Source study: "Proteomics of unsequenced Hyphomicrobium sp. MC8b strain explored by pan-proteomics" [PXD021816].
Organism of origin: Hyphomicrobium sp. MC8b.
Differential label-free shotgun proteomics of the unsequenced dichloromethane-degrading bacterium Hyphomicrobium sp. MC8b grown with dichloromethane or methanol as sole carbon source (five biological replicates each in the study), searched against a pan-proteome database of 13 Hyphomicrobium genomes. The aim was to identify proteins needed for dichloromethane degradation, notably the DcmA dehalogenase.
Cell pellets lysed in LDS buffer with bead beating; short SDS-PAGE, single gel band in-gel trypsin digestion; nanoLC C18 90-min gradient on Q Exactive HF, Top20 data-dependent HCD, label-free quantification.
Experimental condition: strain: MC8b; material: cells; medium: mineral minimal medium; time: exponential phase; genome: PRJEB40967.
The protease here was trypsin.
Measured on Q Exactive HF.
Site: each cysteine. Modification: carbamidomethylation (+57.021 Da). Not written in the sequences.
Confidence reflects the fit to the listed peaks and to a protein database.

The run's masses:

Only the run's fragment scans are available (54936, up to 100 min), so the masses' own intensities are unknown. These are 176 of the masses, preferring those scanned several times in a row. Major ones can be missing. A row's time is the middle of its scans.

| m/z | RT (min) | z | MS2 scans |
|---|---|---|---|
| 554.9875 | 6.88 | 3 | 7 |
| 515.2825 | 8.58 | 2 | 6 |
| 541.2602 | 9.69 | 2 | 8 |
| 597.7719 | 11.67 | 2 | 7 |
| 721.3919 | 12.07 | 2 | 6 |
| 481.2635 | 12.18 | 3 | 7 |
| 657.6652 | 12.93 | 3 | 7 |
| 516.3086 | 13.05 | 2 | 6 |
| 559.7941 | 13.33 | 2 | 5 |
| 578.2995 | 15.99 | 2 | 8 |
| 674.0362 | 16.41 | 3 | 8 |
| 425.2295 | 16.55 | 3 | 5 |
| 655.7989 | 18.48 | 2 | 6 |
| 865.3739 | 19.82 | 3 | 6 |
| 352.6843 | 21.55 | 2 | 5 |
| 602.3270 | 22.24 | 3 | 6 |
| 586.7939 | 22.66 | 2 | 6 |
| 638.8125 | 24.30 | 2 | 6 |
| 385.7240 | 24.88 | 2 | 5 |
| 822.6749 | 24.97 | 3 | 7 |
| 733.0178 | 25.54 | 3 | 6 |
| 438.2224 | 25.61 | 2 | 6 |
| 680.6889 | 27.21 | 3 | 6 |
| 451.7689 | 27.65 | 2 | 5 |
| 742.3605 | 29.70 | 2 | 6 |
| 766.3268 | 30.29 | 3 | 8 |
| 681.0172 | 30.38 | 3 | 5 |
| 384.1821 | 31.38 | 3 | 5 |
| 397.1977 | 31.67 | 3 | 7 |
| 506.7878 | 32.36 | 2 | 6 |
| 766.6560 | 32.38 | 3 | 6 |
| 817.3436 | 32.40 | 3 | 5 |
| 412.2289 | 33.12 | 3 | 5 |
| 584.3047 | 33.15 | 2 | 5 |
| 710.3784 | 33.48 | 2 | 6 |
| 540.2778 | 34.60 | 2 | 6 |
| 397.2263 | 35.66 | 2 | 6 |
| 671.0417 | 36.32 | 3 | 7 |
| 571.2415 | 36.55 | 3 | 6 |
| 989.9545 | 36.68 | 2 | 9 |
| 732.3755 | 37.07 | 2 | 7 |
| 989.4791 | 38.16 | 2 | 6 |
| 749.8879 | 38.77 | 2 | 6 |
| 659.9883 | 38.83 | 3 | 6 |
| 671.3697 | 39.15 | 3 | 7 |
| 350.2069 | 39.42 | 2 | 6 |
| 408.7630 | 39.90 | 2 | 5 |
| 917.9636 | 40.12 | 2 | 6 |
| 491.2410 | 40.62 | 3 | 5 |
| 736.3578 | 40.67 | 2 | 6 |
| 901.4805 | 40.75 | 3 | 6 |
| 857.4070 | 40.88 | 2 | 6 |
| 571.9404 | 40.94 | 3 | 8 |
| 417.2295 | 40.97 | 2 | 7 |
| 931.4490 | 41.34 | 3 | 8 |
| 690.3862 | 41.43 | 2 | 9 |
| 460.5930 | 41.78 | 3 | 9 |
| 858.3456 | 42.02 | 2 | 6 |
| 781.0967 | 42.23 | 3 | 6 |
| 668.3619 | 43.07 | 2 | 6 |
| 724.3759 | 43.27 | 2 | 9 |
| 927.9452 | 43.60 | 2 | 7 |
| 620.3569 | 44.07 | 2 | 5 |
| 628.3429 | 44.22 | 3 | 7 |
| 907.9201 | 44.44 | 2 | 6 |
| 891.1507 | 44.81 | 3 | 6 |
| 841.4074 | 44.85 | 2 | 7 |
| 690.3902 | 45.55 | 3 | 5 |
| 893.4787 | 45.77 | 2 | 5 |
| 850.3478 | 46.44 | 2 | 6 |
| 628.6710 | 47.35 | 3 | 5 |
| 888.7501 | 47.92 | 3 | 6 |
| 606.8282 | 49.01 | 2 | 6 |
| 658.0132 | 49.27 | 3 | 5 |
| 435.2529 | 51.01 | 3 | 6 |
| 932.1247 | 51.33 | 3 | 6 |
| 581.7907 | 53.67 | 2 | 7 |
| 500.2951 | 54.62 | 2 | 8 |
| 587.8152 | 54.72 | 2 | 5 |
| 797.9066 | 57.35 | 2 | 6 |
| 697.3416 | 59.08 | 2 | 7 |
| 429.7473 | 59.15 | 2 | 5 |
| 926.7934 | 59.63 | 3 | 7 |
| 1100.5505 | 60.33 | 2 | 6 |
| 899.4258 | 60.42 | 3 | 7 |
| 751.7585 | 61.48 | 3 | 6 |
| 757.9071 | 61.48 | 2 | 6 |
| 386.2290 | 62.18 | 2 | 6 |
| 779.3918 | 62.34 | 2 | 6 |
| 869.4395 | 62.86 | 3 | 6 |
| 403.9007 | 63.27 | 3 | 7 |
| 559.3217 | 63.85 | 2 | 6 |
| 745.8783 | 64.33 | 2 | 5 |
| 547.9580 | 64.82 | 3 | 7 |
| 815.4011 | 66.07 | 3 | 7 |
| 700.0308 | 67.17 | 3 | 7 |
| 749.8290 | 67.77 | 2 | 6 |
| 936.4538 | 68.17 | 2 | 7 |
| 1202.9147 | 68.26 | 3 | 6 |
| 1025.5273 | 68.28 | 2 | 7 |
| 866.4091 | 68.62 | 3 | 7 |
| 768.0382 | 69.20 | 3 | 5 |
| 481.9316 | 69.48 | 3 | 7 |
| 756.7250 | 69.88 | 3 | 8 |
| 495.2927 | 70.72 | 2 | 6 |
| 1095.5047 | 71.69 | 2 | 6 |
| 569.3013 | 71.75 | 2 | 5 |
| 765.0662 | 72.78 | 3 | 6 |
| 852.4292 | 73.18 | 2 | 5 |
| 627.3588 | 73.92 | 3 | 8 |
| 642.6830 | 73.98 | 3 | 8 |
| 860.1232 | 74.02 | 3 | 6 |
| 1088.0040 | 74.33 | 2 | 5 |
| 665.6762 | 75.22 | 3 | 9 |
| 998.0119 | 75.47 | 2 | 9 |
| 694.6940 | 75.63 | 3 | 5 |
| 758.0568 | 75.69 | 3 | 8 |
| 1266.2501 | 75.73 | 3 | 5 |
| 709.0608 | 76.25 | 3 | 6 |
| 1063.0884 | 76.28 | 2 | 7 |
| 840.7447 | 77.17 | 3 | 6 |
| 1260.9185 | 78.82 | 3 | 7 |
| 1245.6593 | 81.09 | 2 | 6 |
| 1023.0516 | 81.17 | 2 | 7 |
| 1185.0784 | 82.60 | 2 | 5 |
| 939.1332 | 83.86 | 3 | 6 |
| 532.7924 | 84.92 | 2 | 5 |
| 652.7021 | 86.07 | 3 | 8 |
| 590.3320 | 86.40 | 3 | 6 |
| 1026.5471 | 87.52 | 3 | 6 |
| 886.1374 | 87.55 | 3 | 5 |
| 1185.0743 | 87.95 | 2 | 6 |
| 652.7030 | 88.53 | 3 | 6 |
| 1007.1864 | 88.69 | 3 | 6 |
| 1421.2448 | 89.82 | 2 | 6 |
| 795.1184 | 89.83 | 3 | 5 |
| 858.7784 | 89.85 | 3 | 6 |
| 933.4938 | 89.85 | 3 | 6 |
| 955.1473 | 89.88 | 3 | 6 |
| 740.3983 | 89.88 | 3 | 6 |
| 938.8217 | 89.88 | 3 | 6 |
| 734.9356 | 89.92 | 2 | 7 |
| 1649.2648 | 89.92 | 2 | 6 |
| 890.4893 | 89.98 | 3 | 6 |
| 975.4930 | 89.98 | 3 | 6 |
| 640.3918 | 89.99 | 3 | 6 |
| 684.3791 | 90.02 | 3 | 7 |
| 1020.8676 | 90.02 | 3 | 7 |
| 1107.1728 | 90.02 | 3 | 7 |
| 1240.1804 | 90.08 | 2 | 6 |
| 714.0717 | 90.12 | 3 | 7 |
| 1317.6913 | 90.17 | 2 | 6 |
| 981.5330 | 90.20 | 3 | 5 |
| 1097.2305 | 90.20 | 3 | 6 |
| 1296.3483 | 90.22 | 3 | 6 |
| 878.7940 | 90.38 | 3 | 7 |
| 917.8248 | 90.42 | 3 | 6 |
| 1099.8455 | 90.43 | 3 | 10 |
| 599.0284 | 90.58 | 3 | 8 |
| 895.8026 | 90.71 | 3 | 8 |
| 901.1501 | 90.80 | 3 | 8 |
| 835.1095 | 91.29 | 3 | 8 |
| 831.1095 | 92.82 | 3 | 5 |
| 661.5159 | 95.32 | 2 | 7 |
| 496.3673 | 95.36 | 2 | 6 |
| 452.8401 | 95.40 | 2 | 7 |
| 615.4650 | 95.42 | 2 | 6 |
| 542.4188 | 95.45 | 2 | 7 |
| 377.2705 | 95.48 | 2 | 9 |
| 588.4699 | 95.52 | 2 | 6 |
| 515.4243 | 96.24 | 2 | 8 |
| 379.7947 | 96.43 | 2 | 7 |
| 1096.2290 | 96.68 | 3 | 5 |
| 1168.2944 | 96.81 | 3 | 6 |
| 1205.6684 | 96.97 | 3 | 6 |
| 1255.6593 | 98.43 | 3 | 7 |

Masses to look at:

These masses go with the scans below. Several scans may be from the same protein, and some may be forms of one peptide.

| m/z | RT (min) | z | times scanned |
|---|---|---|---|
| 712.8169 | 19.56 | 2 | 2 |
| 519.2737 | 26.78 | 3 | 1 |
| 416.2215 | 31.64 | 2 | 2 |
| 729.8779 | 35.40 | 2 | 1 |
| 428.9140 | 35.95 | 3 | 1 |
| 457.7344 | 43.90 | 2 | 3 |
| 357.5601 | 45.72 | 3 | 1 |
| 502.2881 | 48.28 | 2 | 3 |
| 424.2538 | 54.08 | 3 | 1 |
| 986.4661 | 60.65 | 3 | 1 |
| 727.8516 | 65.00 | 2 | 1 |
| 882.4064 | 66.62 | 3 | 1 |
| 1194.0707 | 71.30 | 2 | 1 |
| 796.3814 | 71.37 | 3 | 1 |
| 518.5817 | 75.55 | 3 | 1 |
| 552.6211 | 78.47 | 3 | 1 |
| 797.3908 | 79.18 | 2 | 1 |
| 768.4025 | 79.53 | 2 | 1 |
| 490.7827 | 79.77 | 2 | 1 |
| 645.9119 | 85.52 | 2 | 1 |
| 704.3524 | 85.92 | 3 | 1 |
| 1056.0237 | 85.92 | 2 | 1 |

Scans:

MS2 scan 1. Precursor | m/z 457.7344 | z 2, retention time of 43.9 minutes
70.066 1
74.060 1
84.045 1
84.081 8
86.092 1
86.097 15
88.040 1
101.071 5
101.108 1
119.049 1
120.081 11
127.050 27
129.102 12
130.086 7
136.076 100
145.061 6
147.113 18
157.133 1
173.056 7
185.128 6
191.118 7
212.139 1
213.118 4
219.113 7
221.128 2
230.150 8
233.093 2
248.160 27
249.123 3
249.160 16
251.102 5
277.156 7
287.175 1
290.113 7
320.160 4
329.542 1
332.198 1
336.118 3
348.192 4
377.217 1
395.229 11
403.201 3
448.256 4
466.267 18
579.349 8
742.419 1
Match: GDYIAFTK 0.99
Peak assignments: 74.060: imm T | 84.081: imm K-NH3 | 86.097: imm L/I | 88.040: imm D | 101.108: imm K | 120.081: imm F | 129.102: y1-H2O | 130.086: y1-NH3 | 136.076: imm Y | 145.061: a2 | 147.113: y1 | 157.133: internal IA-CO | 173.056: b2 | 185.128: internal IA | 191.118: internal AF-CO | 219.113: internal AF | 221.128: internal FT-CO | 230.150: y2-H2O | 248.160: y2 | 249.123: internal FT | 249.160: internal YI-CO | 277.156: internal YI | 320.160: internal AFT | 332.198: internal IAF | 336.118: b3 | 348.192: internal YIA | 377.217: y3-H2O | 395.229: y3 | 448.256: y4-H2O | 466.267: y4 | 579.349: y5 | 742.419: y6

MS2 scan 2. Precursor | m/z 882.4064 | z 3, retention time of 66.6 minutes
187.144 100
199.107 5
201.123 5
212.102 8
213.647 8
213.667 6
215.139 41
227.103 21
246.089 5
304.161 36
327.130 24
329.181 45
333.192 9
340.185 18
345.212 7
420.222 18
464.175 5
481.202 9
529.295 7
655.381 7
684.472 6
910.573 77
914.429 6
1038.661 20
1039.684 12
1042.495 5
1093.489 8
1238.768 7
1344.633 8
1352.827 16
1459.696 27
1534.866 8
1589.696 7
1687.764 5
Match: none found

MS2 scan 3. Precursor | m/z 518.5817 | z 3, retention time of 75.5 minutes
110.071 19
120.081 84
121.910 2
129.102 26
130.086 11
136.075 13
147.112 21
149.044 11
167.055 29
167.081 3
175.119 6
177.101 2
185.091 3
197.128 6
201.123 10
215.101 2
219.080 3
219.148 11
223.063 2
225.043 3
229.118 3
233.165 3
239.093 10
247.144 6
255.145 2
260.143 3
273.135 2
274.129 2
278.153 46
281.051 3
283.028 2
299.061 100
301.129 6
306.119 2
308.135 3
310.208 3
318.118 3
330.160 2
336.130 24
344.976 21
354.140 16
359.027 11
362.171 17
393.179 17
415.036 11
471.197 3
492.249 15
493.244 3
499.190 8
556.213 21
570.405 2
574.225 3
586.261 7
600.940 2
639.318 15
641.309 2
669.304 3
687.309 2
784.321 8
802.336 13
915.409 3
Match: no confident match

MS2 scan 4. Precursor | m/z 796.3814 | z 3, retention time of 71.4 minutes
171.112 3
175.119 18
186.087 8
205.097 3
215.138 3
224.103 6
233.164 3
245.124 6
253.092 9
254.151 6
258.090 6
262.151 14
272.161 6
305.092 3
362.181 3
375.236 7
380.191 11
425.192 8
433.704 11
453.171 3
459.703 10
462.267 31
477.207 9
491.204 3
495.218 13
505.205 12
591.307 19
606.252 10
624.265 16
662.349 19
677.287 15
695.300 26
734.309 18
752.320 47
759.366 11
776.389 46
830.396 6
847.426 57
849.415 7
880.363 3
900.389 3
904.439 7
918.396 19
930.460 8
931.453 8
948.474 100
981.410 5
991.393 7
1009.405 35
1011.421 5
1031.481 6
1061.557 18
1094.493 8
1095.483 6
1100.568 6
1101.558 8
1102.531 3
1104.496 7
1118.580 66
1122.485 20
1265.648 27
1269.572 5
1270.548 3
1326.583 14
Match: ELHDEAGPCLFGITASAESINR 0.99
Peak assignments: 171.112: internal GI | 175.119: y1 | 205.097: internal FG | 215.138: a2 | 253.092: internal HD | 254.151: internal GIT-H2O | 258.090: internal PC | 272.161: internal GIT | 362.181: b3-H2O | 380.191: b3 | 425.192: b8 2+ | 453.171: internal HDEA | 477.207: b4-H2O | 495.218: b4 | 505.205: b9 2+ | 606.252: b5-H2O | 624.265: b5 | 677.287: b6-H2O | 695.300: b6 | 734.309: b7-H2O | 752.320: b7 | 759.366: y7-NH3 | 776.389: y7 | 830.396: y8-NH3 | 847.426: y8 | 930.460: y9-H2O | 931.453: y9-NH3 | 948.474: y9 | 981.410: a9 | 991.393: b9-H2O | 1009.405: b9 | 1061.557: y10 | 1094.493: a10 | 1100.568: y11-H2O | 1101.558: y11-NH3 | 1118.580: y11 | 1122.485: b10 | 1265.648: y12 | 1326.583: b12

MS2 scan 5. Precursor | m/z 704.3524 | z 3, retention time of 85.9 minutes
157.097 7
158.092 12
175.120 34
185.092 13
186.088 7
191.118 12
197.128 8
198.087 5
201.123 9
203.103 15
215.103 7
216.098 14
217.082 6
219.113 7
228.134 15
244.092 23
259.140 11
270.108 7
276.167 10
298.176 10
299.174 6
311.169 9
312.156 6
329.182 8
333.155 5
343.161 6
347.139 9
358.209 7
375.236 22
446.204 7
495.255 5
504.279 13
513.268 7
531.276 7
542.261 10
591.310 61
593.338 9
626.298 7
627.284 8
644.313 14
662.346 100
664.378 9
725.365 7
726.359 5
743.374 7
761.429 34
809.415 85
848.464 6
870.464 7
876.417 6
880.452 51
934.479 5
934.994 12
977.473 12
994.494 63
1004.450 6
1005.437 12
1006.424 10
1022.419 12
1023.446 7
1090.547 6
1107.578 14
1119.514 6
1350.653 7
Match: NTITTMVDQLNAFASEVTR 0.75
Peak assignments: 158.092: y1-NH3 | 175.120: y1 | 185.092: internal TT-H2O | 186.088: internal NA | 191.118: internal AF-CO | 198.087: b2-H2O | 201.123: internal VT | 203.103: internal TT | 215.103: internal VD | 216.098: b2 | 217.082: internal SE | 219.113: internal AF | 228.134: internal LN | 244.092: internal DQ | 259.140: y2-NH3 | 276.167: y2 | 299.174: internal LNA | 311.169: b3-H2O | 312.156: b3-NH3 | 329.182: b3 | 333.155: internal NAF | 343.161: internal VDQ | 358.209: y3-NH3 | 375.236: y3 | 504.279: y4 | 513.268: b5-H2O | 531.276: b5 | 591.310: y5 | 644.313: b6-H2O | 662.346: y6 | 725.365: y13 2+ | 743.374: b7-H2O | 809.415: y7 | 876.417: b8 | 880.452: y8 | 977.473: y9-NH3 | 994.494: y9 | 1090.547: y10-NH3 | 1107.578: y10 | 1350.653: y12

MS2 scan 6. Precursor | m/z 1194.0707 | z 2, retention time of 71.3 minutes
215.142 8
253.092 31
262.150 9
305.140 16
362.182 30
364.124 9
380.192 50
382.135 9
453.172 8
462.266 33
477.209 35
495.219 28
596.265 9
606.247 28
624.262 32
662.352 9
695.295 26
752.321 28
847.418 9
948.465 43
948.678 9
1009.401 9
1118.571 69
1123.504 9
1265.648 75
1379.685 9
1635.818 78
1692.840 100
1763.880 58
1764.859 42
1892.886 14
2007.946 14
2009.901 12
The same neutral mass as scan 4, at another charge and at about the same time. Shared peaks include that scan's b5, b6, b7, b9, y8, y9, y11 and y12.
Match: ELHDEAGPCLFGITASAESINR 0.90
Peak assignments: 215.142: a2 | 253.092: internal HD | 362.182: b3-H2O | 364.124: internal HDE-H2O | 380.192: b3 | 382.135: internal HDE | 453.172: internal HDEA | 477.209: b4-H2O | 495.219: b4 | 596.265: a5 | 606.247: b5-H2O | 624.262: b5 | 695.295: b6 | 752.321: b7 | 847.418: y8 | 948.465: y9 | 1009.401: b9 | 1118.571: y11 | 1265.648: y12 | 1635.818: y15 | 1692.840: y16 | 1763.880: y17 | 1892.886: y18 | 2007.946: y19

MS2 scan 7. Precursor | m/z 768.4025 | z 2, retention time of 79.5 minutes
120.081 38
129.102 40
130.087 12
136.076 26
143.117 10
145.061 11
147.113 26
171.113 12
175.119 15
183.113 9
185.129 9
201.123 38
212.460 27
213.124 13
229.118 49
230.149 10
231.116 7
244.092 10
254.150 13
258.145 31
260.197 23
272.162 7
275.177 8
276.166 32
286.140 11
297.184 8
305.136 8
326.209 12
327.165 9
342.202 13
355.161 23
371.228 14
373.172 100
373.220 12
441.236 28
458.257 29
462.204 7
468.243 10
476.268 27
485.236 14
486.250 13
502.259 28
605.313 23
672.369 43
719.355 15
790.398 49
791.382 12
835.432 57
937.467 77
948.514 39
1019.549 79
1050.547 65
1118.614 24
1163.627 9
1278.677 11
Match: SGIDILFANESEIK 0.99
Peak assignments: 120.081: imm F | 129.102: y1-H2O | 130.087: y1-NH3 | 145.061: b2 | 147.113: y1 | 201.123: internal ID-CO | 229.118: internal ID | 230.149: a3 | 244.092: internal NE | 258.145: b3 | 260.197: y2 | 286.140: internal GID | 342.202: internal IDI | 355.161: b4-H2O | 371.228: y3-H2O | 373.172: b4 | 458.257: y4-H2O | 468.243: b5-H2O | 476.268: y4 | 486.250: b5 | 605.313: y5 | 719.355: y6 | 790.398: y7 | 937.467: y8 | 1050.547: y9 | 1163.627: y10 | 1278.677: y11
Probably mixed in: LGTFVALYGIPETR (2+), giving 171.113: b2 | 175.119: y1 | 272.162: b3 | 276.166: y2 | 502.259: y4 | 672.369: y6 | 835.432: y7 | 948.514: y8 | 1019.549: y9 | 1118.614: y10

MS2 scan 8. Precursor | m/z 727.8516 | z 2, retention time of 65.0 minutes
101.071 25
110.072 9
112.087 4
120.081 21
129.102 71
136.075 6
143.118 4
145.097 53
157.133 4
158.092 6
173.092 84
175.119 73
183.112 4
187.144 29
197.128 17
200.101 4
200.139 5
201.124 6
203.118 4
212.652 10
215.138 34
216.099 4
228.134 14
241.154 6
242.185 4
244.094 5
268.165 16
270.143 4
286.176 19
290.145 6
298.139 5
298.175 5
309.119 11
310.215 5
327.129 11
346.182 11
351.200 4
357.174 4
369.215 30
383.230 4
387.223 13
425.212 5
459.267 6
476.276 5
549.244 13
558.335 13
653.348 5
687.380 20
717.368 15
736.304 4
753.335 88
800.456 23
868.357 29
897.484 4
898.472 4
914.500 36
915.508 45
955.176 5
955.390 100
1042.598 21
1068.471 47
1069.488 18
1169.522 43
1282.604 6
Match: TALTLSDGFCVDR 0.99
Peak assignments: 112.087: imm R-NH3 | 120.081: imm F | 145.097: a2 | 158.092: y1-NH3 | 173.092: b2 | 175.119: y1 | 183.112: internal LS-H2O | 187.144: internal LT-CO | 197.128: internal LT-H2O | 201.124: internal LS | 215.138: internal LT | 268.165: b3-H2O | 286.176: b3 | 290.145: y2 | 369.215: b4-H2O | 387.223: b4 | 549.244: y4 | 736.304: y6-NH3 | 753.335: y6 | 868.357: y7 | 955.390: y8 | 1068.471: y9 | 1169.522: y10 | 1282.604: y11

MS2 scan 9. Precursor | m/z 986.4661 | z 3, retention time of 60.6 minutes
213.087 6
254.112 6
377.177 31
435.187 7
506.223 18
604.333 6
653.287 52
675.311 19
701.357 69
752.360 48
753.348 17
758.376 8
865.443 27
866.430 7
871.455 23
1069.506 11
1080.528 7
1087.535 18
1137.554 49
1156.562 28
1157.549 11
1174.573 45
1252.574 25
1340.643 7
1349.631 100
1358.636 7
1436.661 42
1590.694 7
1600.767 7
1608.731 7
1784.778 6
Match: RLTQSDGIDTSPSYSPDGSQIVFESDR 0.99
Peak assignments: 213.087: internal PD | 377.177: y3 | 435.187: internal SPSY | 506.223: y4 | 653.287: y5 | 675.311: y12 2+ | 701.357: b6 | 752.360: y6 | 758.376: b7 | 865.443: y7 | 871.455: b8 | 1069.506: b10-H2O | 1080.528: y9 | 1087.535: b10 | 1137.554: y10 | 1156.562: b11-H2O | 1157.549: b11-NH3 | 1174.573: b11 | 1252.574: y11 | 1340.643: b13-H2O | 1349.631: y12 | 1358.636: b13 | 1436.661: y13 | 1608.731: b15

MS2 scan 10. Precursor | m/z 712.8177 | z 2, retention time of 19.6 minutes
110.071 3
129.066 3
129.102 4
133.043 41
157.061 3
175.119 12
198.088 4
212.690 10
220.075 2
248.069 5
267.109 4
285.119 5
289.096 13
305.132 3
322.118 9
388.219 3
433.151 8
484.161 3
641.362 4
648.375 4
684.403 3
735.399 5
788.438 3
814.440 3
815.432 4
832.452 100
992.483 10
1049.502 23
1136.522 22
Match: GACSGCPSSTATLR 0.99
Peak assignments: 129.066: b2 | 133.043: imm C(cam) | 175.119: y1 | 220.075: internal CS-CO | 248.069: internal CS | 289.096: b3 | 433.151: b5 | 735.399: y7 | 814.440: y8-H2O | 815.432: y8-NH3 | 832.452: y8 | 992.483: y9 | 1049.502: y10

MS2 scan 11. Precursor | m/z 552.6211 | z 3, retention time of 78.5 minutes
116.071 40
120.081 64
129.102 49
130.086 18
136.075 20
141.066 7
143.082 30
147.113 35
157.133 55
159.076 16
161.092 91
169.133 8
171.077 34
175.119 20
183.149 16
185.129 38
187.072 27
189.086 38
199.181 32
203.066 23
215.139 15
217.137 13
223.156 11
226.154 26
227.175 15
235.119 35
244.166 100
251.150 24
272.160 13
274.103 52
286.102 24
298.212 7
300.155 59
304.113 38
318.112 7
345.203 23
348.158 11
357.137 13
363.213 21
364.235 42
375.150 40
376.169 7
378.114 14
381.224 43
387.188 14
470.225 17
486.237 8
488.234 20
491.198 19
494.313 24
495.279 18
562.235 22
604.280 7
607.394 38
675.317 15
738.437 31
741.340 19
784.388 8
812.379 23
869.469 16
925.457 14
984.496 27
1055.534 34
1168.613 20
Match: TSDALLADMMLLHPK 0.99
Peak assignments: 129.102: y1-H2O | 130.086: y1-NH3 | 147.113: y1 | 157.133: internal AL-CO | 159.076: internal DA-CO | 161.092: a2 | 171.077: b2-H2O | 185.129: internal AL | 187.072: internal DA | 189.086: b2 | 199.181: internal LL-CO | 203.066: internal SD | 223.156: internal LH-CO | 226.154: y2-H2O | 227.175: internal LL | 235.119: internal HP | 244.166: y2 | 251.150: internal LH | 274.103: internal SDA | 286.102: b3-H2O | 298.212: internal ALL | 300.155: internal DAL | 304.113: b3 | 318.112: internal ADM | 357.137: b4-H2O | 363.213: y3-H2O | 364.235: internal LLH | 375.150: b4 | 376.169: internal MML | 378.114: internal DMM | 381.224: y3 | 387.188: internal SDAL | 470.225: b5-H2O | 488.234: b5 | 491.198: internal DMML | 494.313: y4 | 607.394: y5 | 738.437: y6 | 869.469: y7 | 984.496: y8 | 1055.534: y9 | 1168.613: y10

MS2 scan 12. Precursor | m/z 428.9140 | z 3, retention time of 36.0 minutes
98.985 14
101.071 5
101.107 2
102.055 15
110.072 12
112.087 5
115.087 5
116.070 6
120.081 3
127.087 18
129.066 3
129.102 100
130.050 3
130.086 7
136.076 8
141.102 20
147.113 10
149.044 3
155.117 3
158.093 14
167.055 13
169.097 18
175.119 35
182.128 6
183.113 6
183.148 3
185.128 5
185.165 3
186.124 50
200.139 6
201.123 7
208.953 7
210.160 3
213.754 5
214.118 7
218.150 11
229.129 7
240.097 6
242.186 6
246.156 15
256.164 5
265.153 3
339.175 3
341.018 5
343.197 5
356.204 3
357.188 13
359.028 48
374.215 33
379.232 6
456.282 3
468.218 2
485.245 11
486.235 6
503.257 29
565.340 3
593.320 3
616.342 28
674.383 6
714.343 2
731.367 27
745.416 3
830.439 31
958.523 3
Match: NVVKVEIEQAR 0.98
Peak assignments: 101.071: imm Q | 101.107: imm K | 102.055: imm E | 112.087: imm R-NH3 | 158.093: y1-NH3 | 175.119: y1 | 186.124: a2 | 214.118: b2 | 229.129: y2-NH3 | 246.156: y2 | 356.204: y3-H2O | 357.188: y3-NH3 | 374.215: y3 | 456.282: internal VKVE | 485.245: y4-H2O | 486.235: y4-NH3 | 503.257: y4 | 616.342: y5

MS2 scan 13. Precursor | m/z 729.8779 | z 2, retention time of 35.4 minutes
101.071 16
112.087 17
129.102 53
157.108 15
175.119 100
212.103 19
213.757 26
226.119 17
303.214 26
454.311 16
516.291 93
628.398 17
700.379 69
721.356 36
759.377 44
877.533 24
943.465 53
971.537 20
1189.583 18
Match: RLAIMDQDGANVR 0.90
Peak assignments: 101.071: imm Q | 112.087: imm R-NH3 | 157.108: y1-H2O | 175.119: y1 | 454.311: b4 | 516.291: y5 | 700.379: b6 | 721.356: p-NH3 2+ | 759.377: y7 | 943.465: b8 | 1189.583: y11

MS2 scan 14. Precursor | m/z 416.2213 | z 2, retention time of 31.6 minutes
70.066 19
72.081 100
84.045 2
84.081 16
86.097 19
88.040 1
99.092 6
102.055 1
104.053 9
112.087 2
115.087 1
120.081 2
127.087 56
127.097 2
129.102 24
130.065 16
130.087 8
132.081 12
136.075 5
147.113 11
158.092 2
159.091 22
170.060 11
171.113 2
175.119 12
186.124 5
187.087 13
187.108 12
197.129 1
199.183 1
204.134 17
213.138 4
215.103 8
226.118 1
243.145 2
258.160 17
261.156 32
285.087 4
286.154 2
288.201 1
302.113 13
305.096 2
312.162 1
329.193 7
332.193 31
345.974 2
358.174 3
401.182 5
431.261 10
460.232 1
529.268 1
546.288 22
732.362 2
Match: VWDVAGGK 0.99
Peak assignments: 72.081: imm V | 84.081: imm K-NH3 | 88.040: imm D | 129.102: y1-H2O | 130.087: y1-NH3 | 147.113: y1 | 159.091: imm W | 171.113: internal VA | 186.124: y2-H2O | 187.108: y2-NH3 | 204.134: y2 | 215.103: internal DV | 243.145: y3-H2O | 258.160: a2 | 261.156: y3 | 286.154: b2 | 302.113: internal WD | 332.193: y4 | 358.174: y7-NH3 2+ | 401.182: b3 | 431.261: y5 | 546.288: y6 | 732.362: y7

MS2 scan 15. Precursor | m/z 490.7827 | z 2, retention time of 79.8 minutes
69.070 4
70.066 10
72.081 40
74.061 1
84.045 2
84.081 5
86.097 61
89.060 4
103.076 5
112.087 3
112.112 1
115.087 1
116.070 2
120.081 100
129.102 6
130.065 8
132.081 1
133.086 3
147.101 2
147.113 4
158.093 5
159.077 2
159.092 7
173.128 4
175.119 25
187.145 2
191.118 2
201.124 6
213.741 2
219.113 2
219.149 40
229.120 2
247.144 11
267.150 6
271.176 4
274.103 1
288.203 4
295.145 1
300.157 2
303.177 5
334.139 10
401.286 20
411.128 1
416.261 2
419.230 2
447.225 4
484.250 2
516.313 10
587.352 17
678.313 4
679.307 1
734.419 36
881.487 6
Match: VFFADILR 0.99
Peak assignments: 72.081: imm V | 86.097: imm L/I | 112.087: imm R-NH3 | 120.081: imm F | 158.093: y1-NH3 | 175.119: y1 | 191.118: internal FA-CO | 201.124: internal DI-CO | 219.113: internal FA | 219.149: a2 | 229.120: internal DI | 247.144: b2 | 267.150: internal FF-CO | 271.176: y2-NH3 | 288.203: y2 | 295.145: internal FF | 300.157: internal ADI | 334.139: internal FAD | 401.286: y3 | 447.225: internal FADI | 516.313: y4 | 587.352: y5 | 734.419: y6 | 881.487: y7

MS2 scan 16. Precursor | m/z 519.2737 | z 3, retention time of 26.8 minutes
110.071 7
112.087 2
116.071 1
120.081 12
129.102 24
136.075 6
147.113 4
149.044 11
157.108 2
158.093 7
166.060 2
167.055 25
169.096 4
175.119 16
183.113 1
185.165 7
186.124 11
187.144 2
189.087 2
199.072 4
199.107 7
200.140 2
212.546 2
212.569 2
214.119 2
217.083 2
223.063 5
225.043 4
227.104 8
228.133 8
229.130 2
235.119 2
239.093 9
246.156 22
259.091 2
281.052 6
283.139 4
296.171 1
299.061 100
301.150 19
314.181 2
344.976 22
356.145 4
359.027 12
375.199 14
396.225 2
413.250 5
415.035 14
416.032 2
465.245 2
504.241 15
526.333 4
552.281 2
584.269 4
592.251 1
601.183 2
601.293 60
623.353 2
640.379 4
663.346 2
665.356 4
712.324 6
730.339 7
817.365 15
Match: no peptide assigned

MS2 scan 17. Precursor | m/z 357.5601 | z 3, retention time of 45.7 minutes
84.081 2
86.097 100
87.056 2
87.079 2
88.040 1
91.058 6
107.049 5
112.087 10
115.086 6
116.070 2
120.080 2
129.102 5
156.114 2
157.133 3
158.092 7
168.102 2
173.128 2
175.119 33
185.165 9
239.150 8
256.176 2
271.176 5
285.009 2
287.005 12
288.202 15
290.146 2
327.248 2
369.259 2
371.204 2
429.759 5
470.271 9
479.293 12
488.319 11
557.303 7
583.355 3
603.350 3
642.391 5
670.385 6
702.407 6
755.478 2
Match: LVRVDSILR 0.99
Peak assignments: 86.097: imm L/I | 88.040: imm D | 112.087: imm R-NH3 | 158.092: y1-NH3 | 175.119: y1 | 185.165: a2 | 256.176: internal VR | 271.176: y2-NH3 | 288.202: y2 | 369.259: b3 | 371.204: internal RVD | 429.759: y7 2+ | 470.271: internal VRVD | 479.293: y8 2+ | 488.319: y4 | 583.355: b5 | 603.350: y5 | 642.391: a6 | 670.385: b6 | 702.407: y6

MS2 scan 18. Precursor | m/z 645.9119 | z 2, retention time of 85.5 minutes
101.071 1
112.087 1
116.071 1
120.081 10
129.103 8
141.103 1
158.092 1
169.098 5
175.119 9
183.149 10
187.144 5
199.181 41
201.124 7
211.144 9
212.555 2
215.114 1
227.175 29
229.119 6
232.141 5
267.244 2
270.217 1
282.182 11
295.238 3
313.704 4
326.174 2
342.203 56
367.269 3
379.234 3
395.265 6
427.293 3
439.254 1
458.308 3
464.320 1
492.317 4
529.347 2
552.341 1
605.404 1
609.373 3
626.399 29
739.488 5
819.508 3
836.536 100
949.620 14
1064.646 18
Match: LLDLPLPALIGR 0.99
Peak assignments: 112.087: imm R-NH3 | 141.103: internal PA-CO | 158.092: y1-NH3 | 169.098: internal PA | 175.119: y1 | 183.149: internal LP-CO | 199.181: a2 | 201.124: internal LD-CO | 211.144: internal LP | 215.114: y2-NH3 | 227.175: b2 | 229.119: internal LD | 232.141: y2 | 282.182: internal LPA | 313.704: y6 2+ | 326.174: internal DLP | 342.203: b3 | 379.234: internal PLPA | 395.265: internal LPAL | 439.254: internal LDLP | 458.308: y4 | 492.317: internal PLPAL | 529.347: y5 | 552.341: b5 | 605.404: internal PLPALI | 609.373: y6-NH3 | 626.399: y6 | 739.488: y7 | 819.508: y8-NH3 | 836.536: y8 | 949.620: y9 | 1064.646: y10

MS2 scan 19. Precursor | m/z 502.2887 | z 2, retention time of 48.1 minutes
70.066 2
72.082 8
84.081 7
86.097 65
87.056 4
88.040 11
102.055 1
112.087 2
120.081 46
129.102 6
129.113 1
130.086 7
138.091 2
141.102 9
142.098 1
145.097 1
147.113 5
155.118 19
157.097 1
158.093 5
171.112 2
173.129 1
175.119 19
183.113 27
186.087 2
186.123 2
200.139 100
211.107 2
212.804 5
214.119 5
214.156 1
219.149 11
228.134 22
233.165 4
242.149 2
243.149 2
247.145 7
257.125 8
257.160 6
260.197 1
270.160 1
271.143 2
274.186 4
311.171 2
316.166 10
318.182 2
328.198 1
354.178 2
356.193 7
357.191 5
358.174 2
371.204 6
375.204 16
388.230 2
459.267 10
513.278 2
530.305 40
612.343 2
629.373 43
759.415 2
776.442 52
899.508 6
Match: no confident match

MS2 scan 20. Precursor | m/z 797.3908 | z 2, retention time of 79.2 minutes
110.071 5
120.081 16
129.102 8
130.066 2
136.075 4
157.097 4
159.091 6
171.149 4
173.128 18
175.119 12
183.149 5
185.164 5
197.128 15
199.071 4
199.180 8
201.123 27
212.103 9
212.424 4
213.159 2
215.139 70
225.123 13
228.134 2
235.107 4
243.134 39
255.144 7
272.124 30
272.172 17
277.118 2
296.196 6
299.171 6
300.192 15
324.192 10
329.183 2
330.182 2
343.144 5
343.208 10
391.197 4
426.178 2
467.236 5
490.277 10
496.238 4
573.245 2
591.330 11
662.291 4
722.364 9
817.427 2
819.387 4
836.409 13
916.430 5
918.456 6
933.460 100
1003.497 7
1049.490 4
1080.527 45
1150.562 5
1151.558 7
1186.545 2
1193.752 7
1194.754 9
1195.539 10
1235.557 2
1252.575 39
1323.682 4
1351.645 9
Match: ELVGDFPNMTFAPR 0.99
Peak assignments: 120.081: imm F | 129.102: internal VG-CO | 157.097: internal VG | 175.119: y1 | 185.164: internal LV-CO | 212.103: internal PN | 213.159: internal LV | 215.139: a2 | 225.123: b2-H2O | 243.134: b2 | 255.144: y2-NH3 | 272.124: internal VGD | 272.172: y2 | 324.192: b3-H2O | 343.144: internal PNM | 343.208: y3 | 467.236: y8 2+ | 490.277: y4 | 496.238: b5-H2O | 591.330: y5 | 722.364: y6 | 819.387: y7-NH3 | 836.409: y7 | 916.430: y8-NH3 | 933.460: y8 | 1080.527: y9 | 1235.557: y11-NH3 | 1252.575: y11 | 1351.645: y12

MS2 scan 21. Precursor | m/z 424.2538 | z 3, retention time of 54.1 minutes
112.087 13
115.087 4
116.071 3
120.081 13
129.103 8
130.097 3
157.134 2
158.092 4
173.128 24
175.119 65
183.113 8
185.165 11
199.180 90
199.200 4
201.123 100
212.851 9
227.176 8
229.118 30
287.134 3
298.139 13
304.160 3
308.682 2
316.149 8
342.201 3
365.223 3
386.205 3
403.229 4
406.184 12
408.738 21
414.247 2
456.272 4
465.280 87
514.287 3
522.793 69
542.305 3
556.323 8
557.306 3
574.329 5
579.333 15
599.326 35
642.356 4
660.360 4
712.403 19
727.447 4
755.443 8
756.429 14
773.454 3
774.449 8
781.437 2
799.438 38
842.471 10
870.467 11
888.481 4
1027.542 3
Match: LIDLSLGRVER 0.99
Peak assignments: 112.087: imm R-NH3 | 158.092: y1-NH3 | 173.128: internal LS-CO | 175.119: y1 | 183.113: internal LS-H2O | 199.180: a2 | 201.123: internal LS | 227.176: b2 | 229.118: internal ID | 287.134: y2-NH3 | 298.139: internal DLS-H2O | 304.160: y2 | 308.682: y5 2+ | 316.149: internal DLS | 342.201: b3 | 365.223: y6 2+ | 386.205: y3-NH3 | 403.229: y3 | 408.738: y7 2+ | 414.247: internal SLGR | 456.272: y8-H2O 2+ | 465.280: y8 2+ | 514.287: y9-NH3 2+ | 522.793: y9 2+ | 542.305: y4-NH3 | 579.333: y10 2+ | 599.326: y5-NH3 | 712.403: y6-NH3 | 799.438: y7-NH3 | 1027.542: y9-NH3

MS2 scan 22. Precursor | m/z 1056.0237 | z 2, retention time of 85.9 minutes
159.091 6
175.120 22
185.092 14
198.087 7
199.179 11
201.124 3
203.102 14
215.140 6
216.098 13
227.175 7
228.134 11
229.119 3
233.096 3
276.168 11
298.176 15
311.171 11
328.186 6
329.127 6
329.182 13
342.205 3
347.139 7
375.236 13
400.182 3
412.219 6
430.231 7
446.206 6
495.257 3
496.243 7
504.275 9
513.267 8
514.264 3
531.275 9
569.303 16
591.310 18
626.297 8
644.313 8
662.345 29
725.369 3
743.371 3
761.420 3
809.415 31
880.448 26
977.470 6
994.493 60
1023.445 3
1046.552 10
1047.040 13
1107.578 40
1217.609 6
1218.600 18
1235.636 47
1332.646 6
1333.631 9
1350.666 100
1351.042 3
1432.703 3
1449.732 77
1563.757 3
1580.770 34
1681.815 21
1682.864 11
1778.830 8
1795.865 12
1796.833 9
Match: NTITTMVDQLNAFASEVTR 0.75
Peak assignments: 175.120: y1 | 185.092: internal TT-H2O | 198.087: b2-H2O | 201.124: internal VT | 203.102: internal TT | 215.140: internal TI | 216.098: b2 | 228.134: internal LN | 229.119: internal EV | 233.096: internal TM | 276.168: y2 | 311.171: b3-H2O | 329.182: b3 | 375.236: y3 | 412.219: b4-H2O | 430.231: b4 | 504.275: y4 | 513.267: b5-H2O | 531.275: b5 | 591.310: y5 | 644.313: b6-H2O | 662.345: y6 | 725.369: y13 2+ | 743.371: b7-H2O | 809.415: y7 | 880.448: y8 | 977.470: y9-NH3 | 994.493: y9 | 1107.578: y10 | 1217.609: y11-H2O | 1218.600: y11-NH3 | 1235.636: y11 | 1332.646: y12-H2O | 1333.631: y12-NH3 | 1350.666: y12 | 1563.757: y14-NH3 | 1580.770: y14 | 1681.815: y15

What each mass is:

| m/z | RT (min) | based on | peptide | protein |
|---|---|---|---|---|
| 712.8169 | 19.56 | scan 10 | GACSGCPSSTATLR | Fe-S cluster biogenesis protein NfuA, 4Fe-4S-binding domain (A0A1I7NTS0) |
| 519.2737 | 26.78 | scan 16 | unknown | - |
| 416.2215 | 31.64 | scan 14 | VWDVAGGK | tolB |
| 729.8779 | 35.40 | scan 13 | RLAIMDQDGANVR | tolB |
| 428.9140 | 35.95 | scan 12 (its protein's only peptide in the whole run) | NVVKVEIEQAR | nadK (rests on one peptide) |
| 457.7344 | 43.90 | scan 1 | GDYIAFTK | tolB |
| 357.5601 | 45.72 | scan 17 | LVRVDSILR | nusB |
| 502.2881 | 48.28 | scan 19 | unknown | - |
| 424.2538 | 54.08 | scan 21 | LIDLSLGRVER | Dihydrofolate synthase/folylpolyglutamate synthase (A0A1I7MV21) |
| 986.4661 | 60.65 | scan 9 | RLTQSDGIDTSPSYSPDGSQIVFESDR | tolB |
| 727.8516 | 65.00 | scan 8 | TALTLSDGFCVDR | Sugar or nucleoside kinase, ribokinase family (A0A1I7NSD7) |
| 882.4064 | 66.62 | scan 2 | unknown | - |
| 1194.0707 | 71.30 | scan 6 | ELHDEAGPCLFGITASAESINR | - |
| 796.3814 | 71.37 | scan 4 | ELHDEAGPCLFGITASAESINR | - |
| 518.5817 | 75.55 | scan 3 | unknown | - |
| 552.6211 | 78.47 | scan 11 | TSDALLADMMLLHPK | Dihydrofolate synthase/folylpolyglutamate synthase (A0A1I7MV21) |
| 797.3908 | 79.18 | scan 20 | ELVGDFPNMTFAPR | tolB |
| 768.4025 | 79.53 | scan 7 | SGIDILFANESEIK | a variant or close relative of Sugar or nucleoside kinase, ribokinase family (A0A1I7NSD7) |
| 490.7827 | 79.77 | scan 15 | VFFADILR | nusB |
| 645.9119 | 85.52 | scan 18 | LLDLPLPALIGR | Dihydrofolate synthase/folylpolyglutamate synthase (A0A1I7MV21) |
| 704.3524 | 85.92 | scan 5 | NTITTMVDQLNAFASEVTR (uncertain) | - |
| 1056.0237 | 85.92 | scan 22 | NTITTMVDQLNAFASEVTR (uncertain) | - |

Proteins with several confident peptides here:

- Scans 1, 9, 13, 14 and 20: 5 peptides of Tol-Pal system protein TolB (tolB, A0A1I7MZV6, Hyphomicrobium facile). These scans cover residues 130-137, 192-204, 248-261, 294-320 and 355-362 of its 445 residues.
- Scans 7 and 8: 2 peptides of Sugar or nucleoside kinase, ribokinase family (SAMN04488557_3236, A0A1I7NSD7, Hyphomicrobium facile) or of its close relatives.
- Scans 11, 18 and 21: 3 peptides of Dihydrofolate synthase/folylpolyglutamate synthase (SAMN04488557_0393, A0A1I7MV21, Hyphomicrobium facile). These scans cover residues 9-34 and 250-261 of its 449 residues.
- Scans 15 and 17: 2 peptides of Transcription antitermination protein NusB (nusB, N0B5H2, Hyphomicrobium denitrificans). These scans cover residues 63-70 and 93-101 of its 170 residues.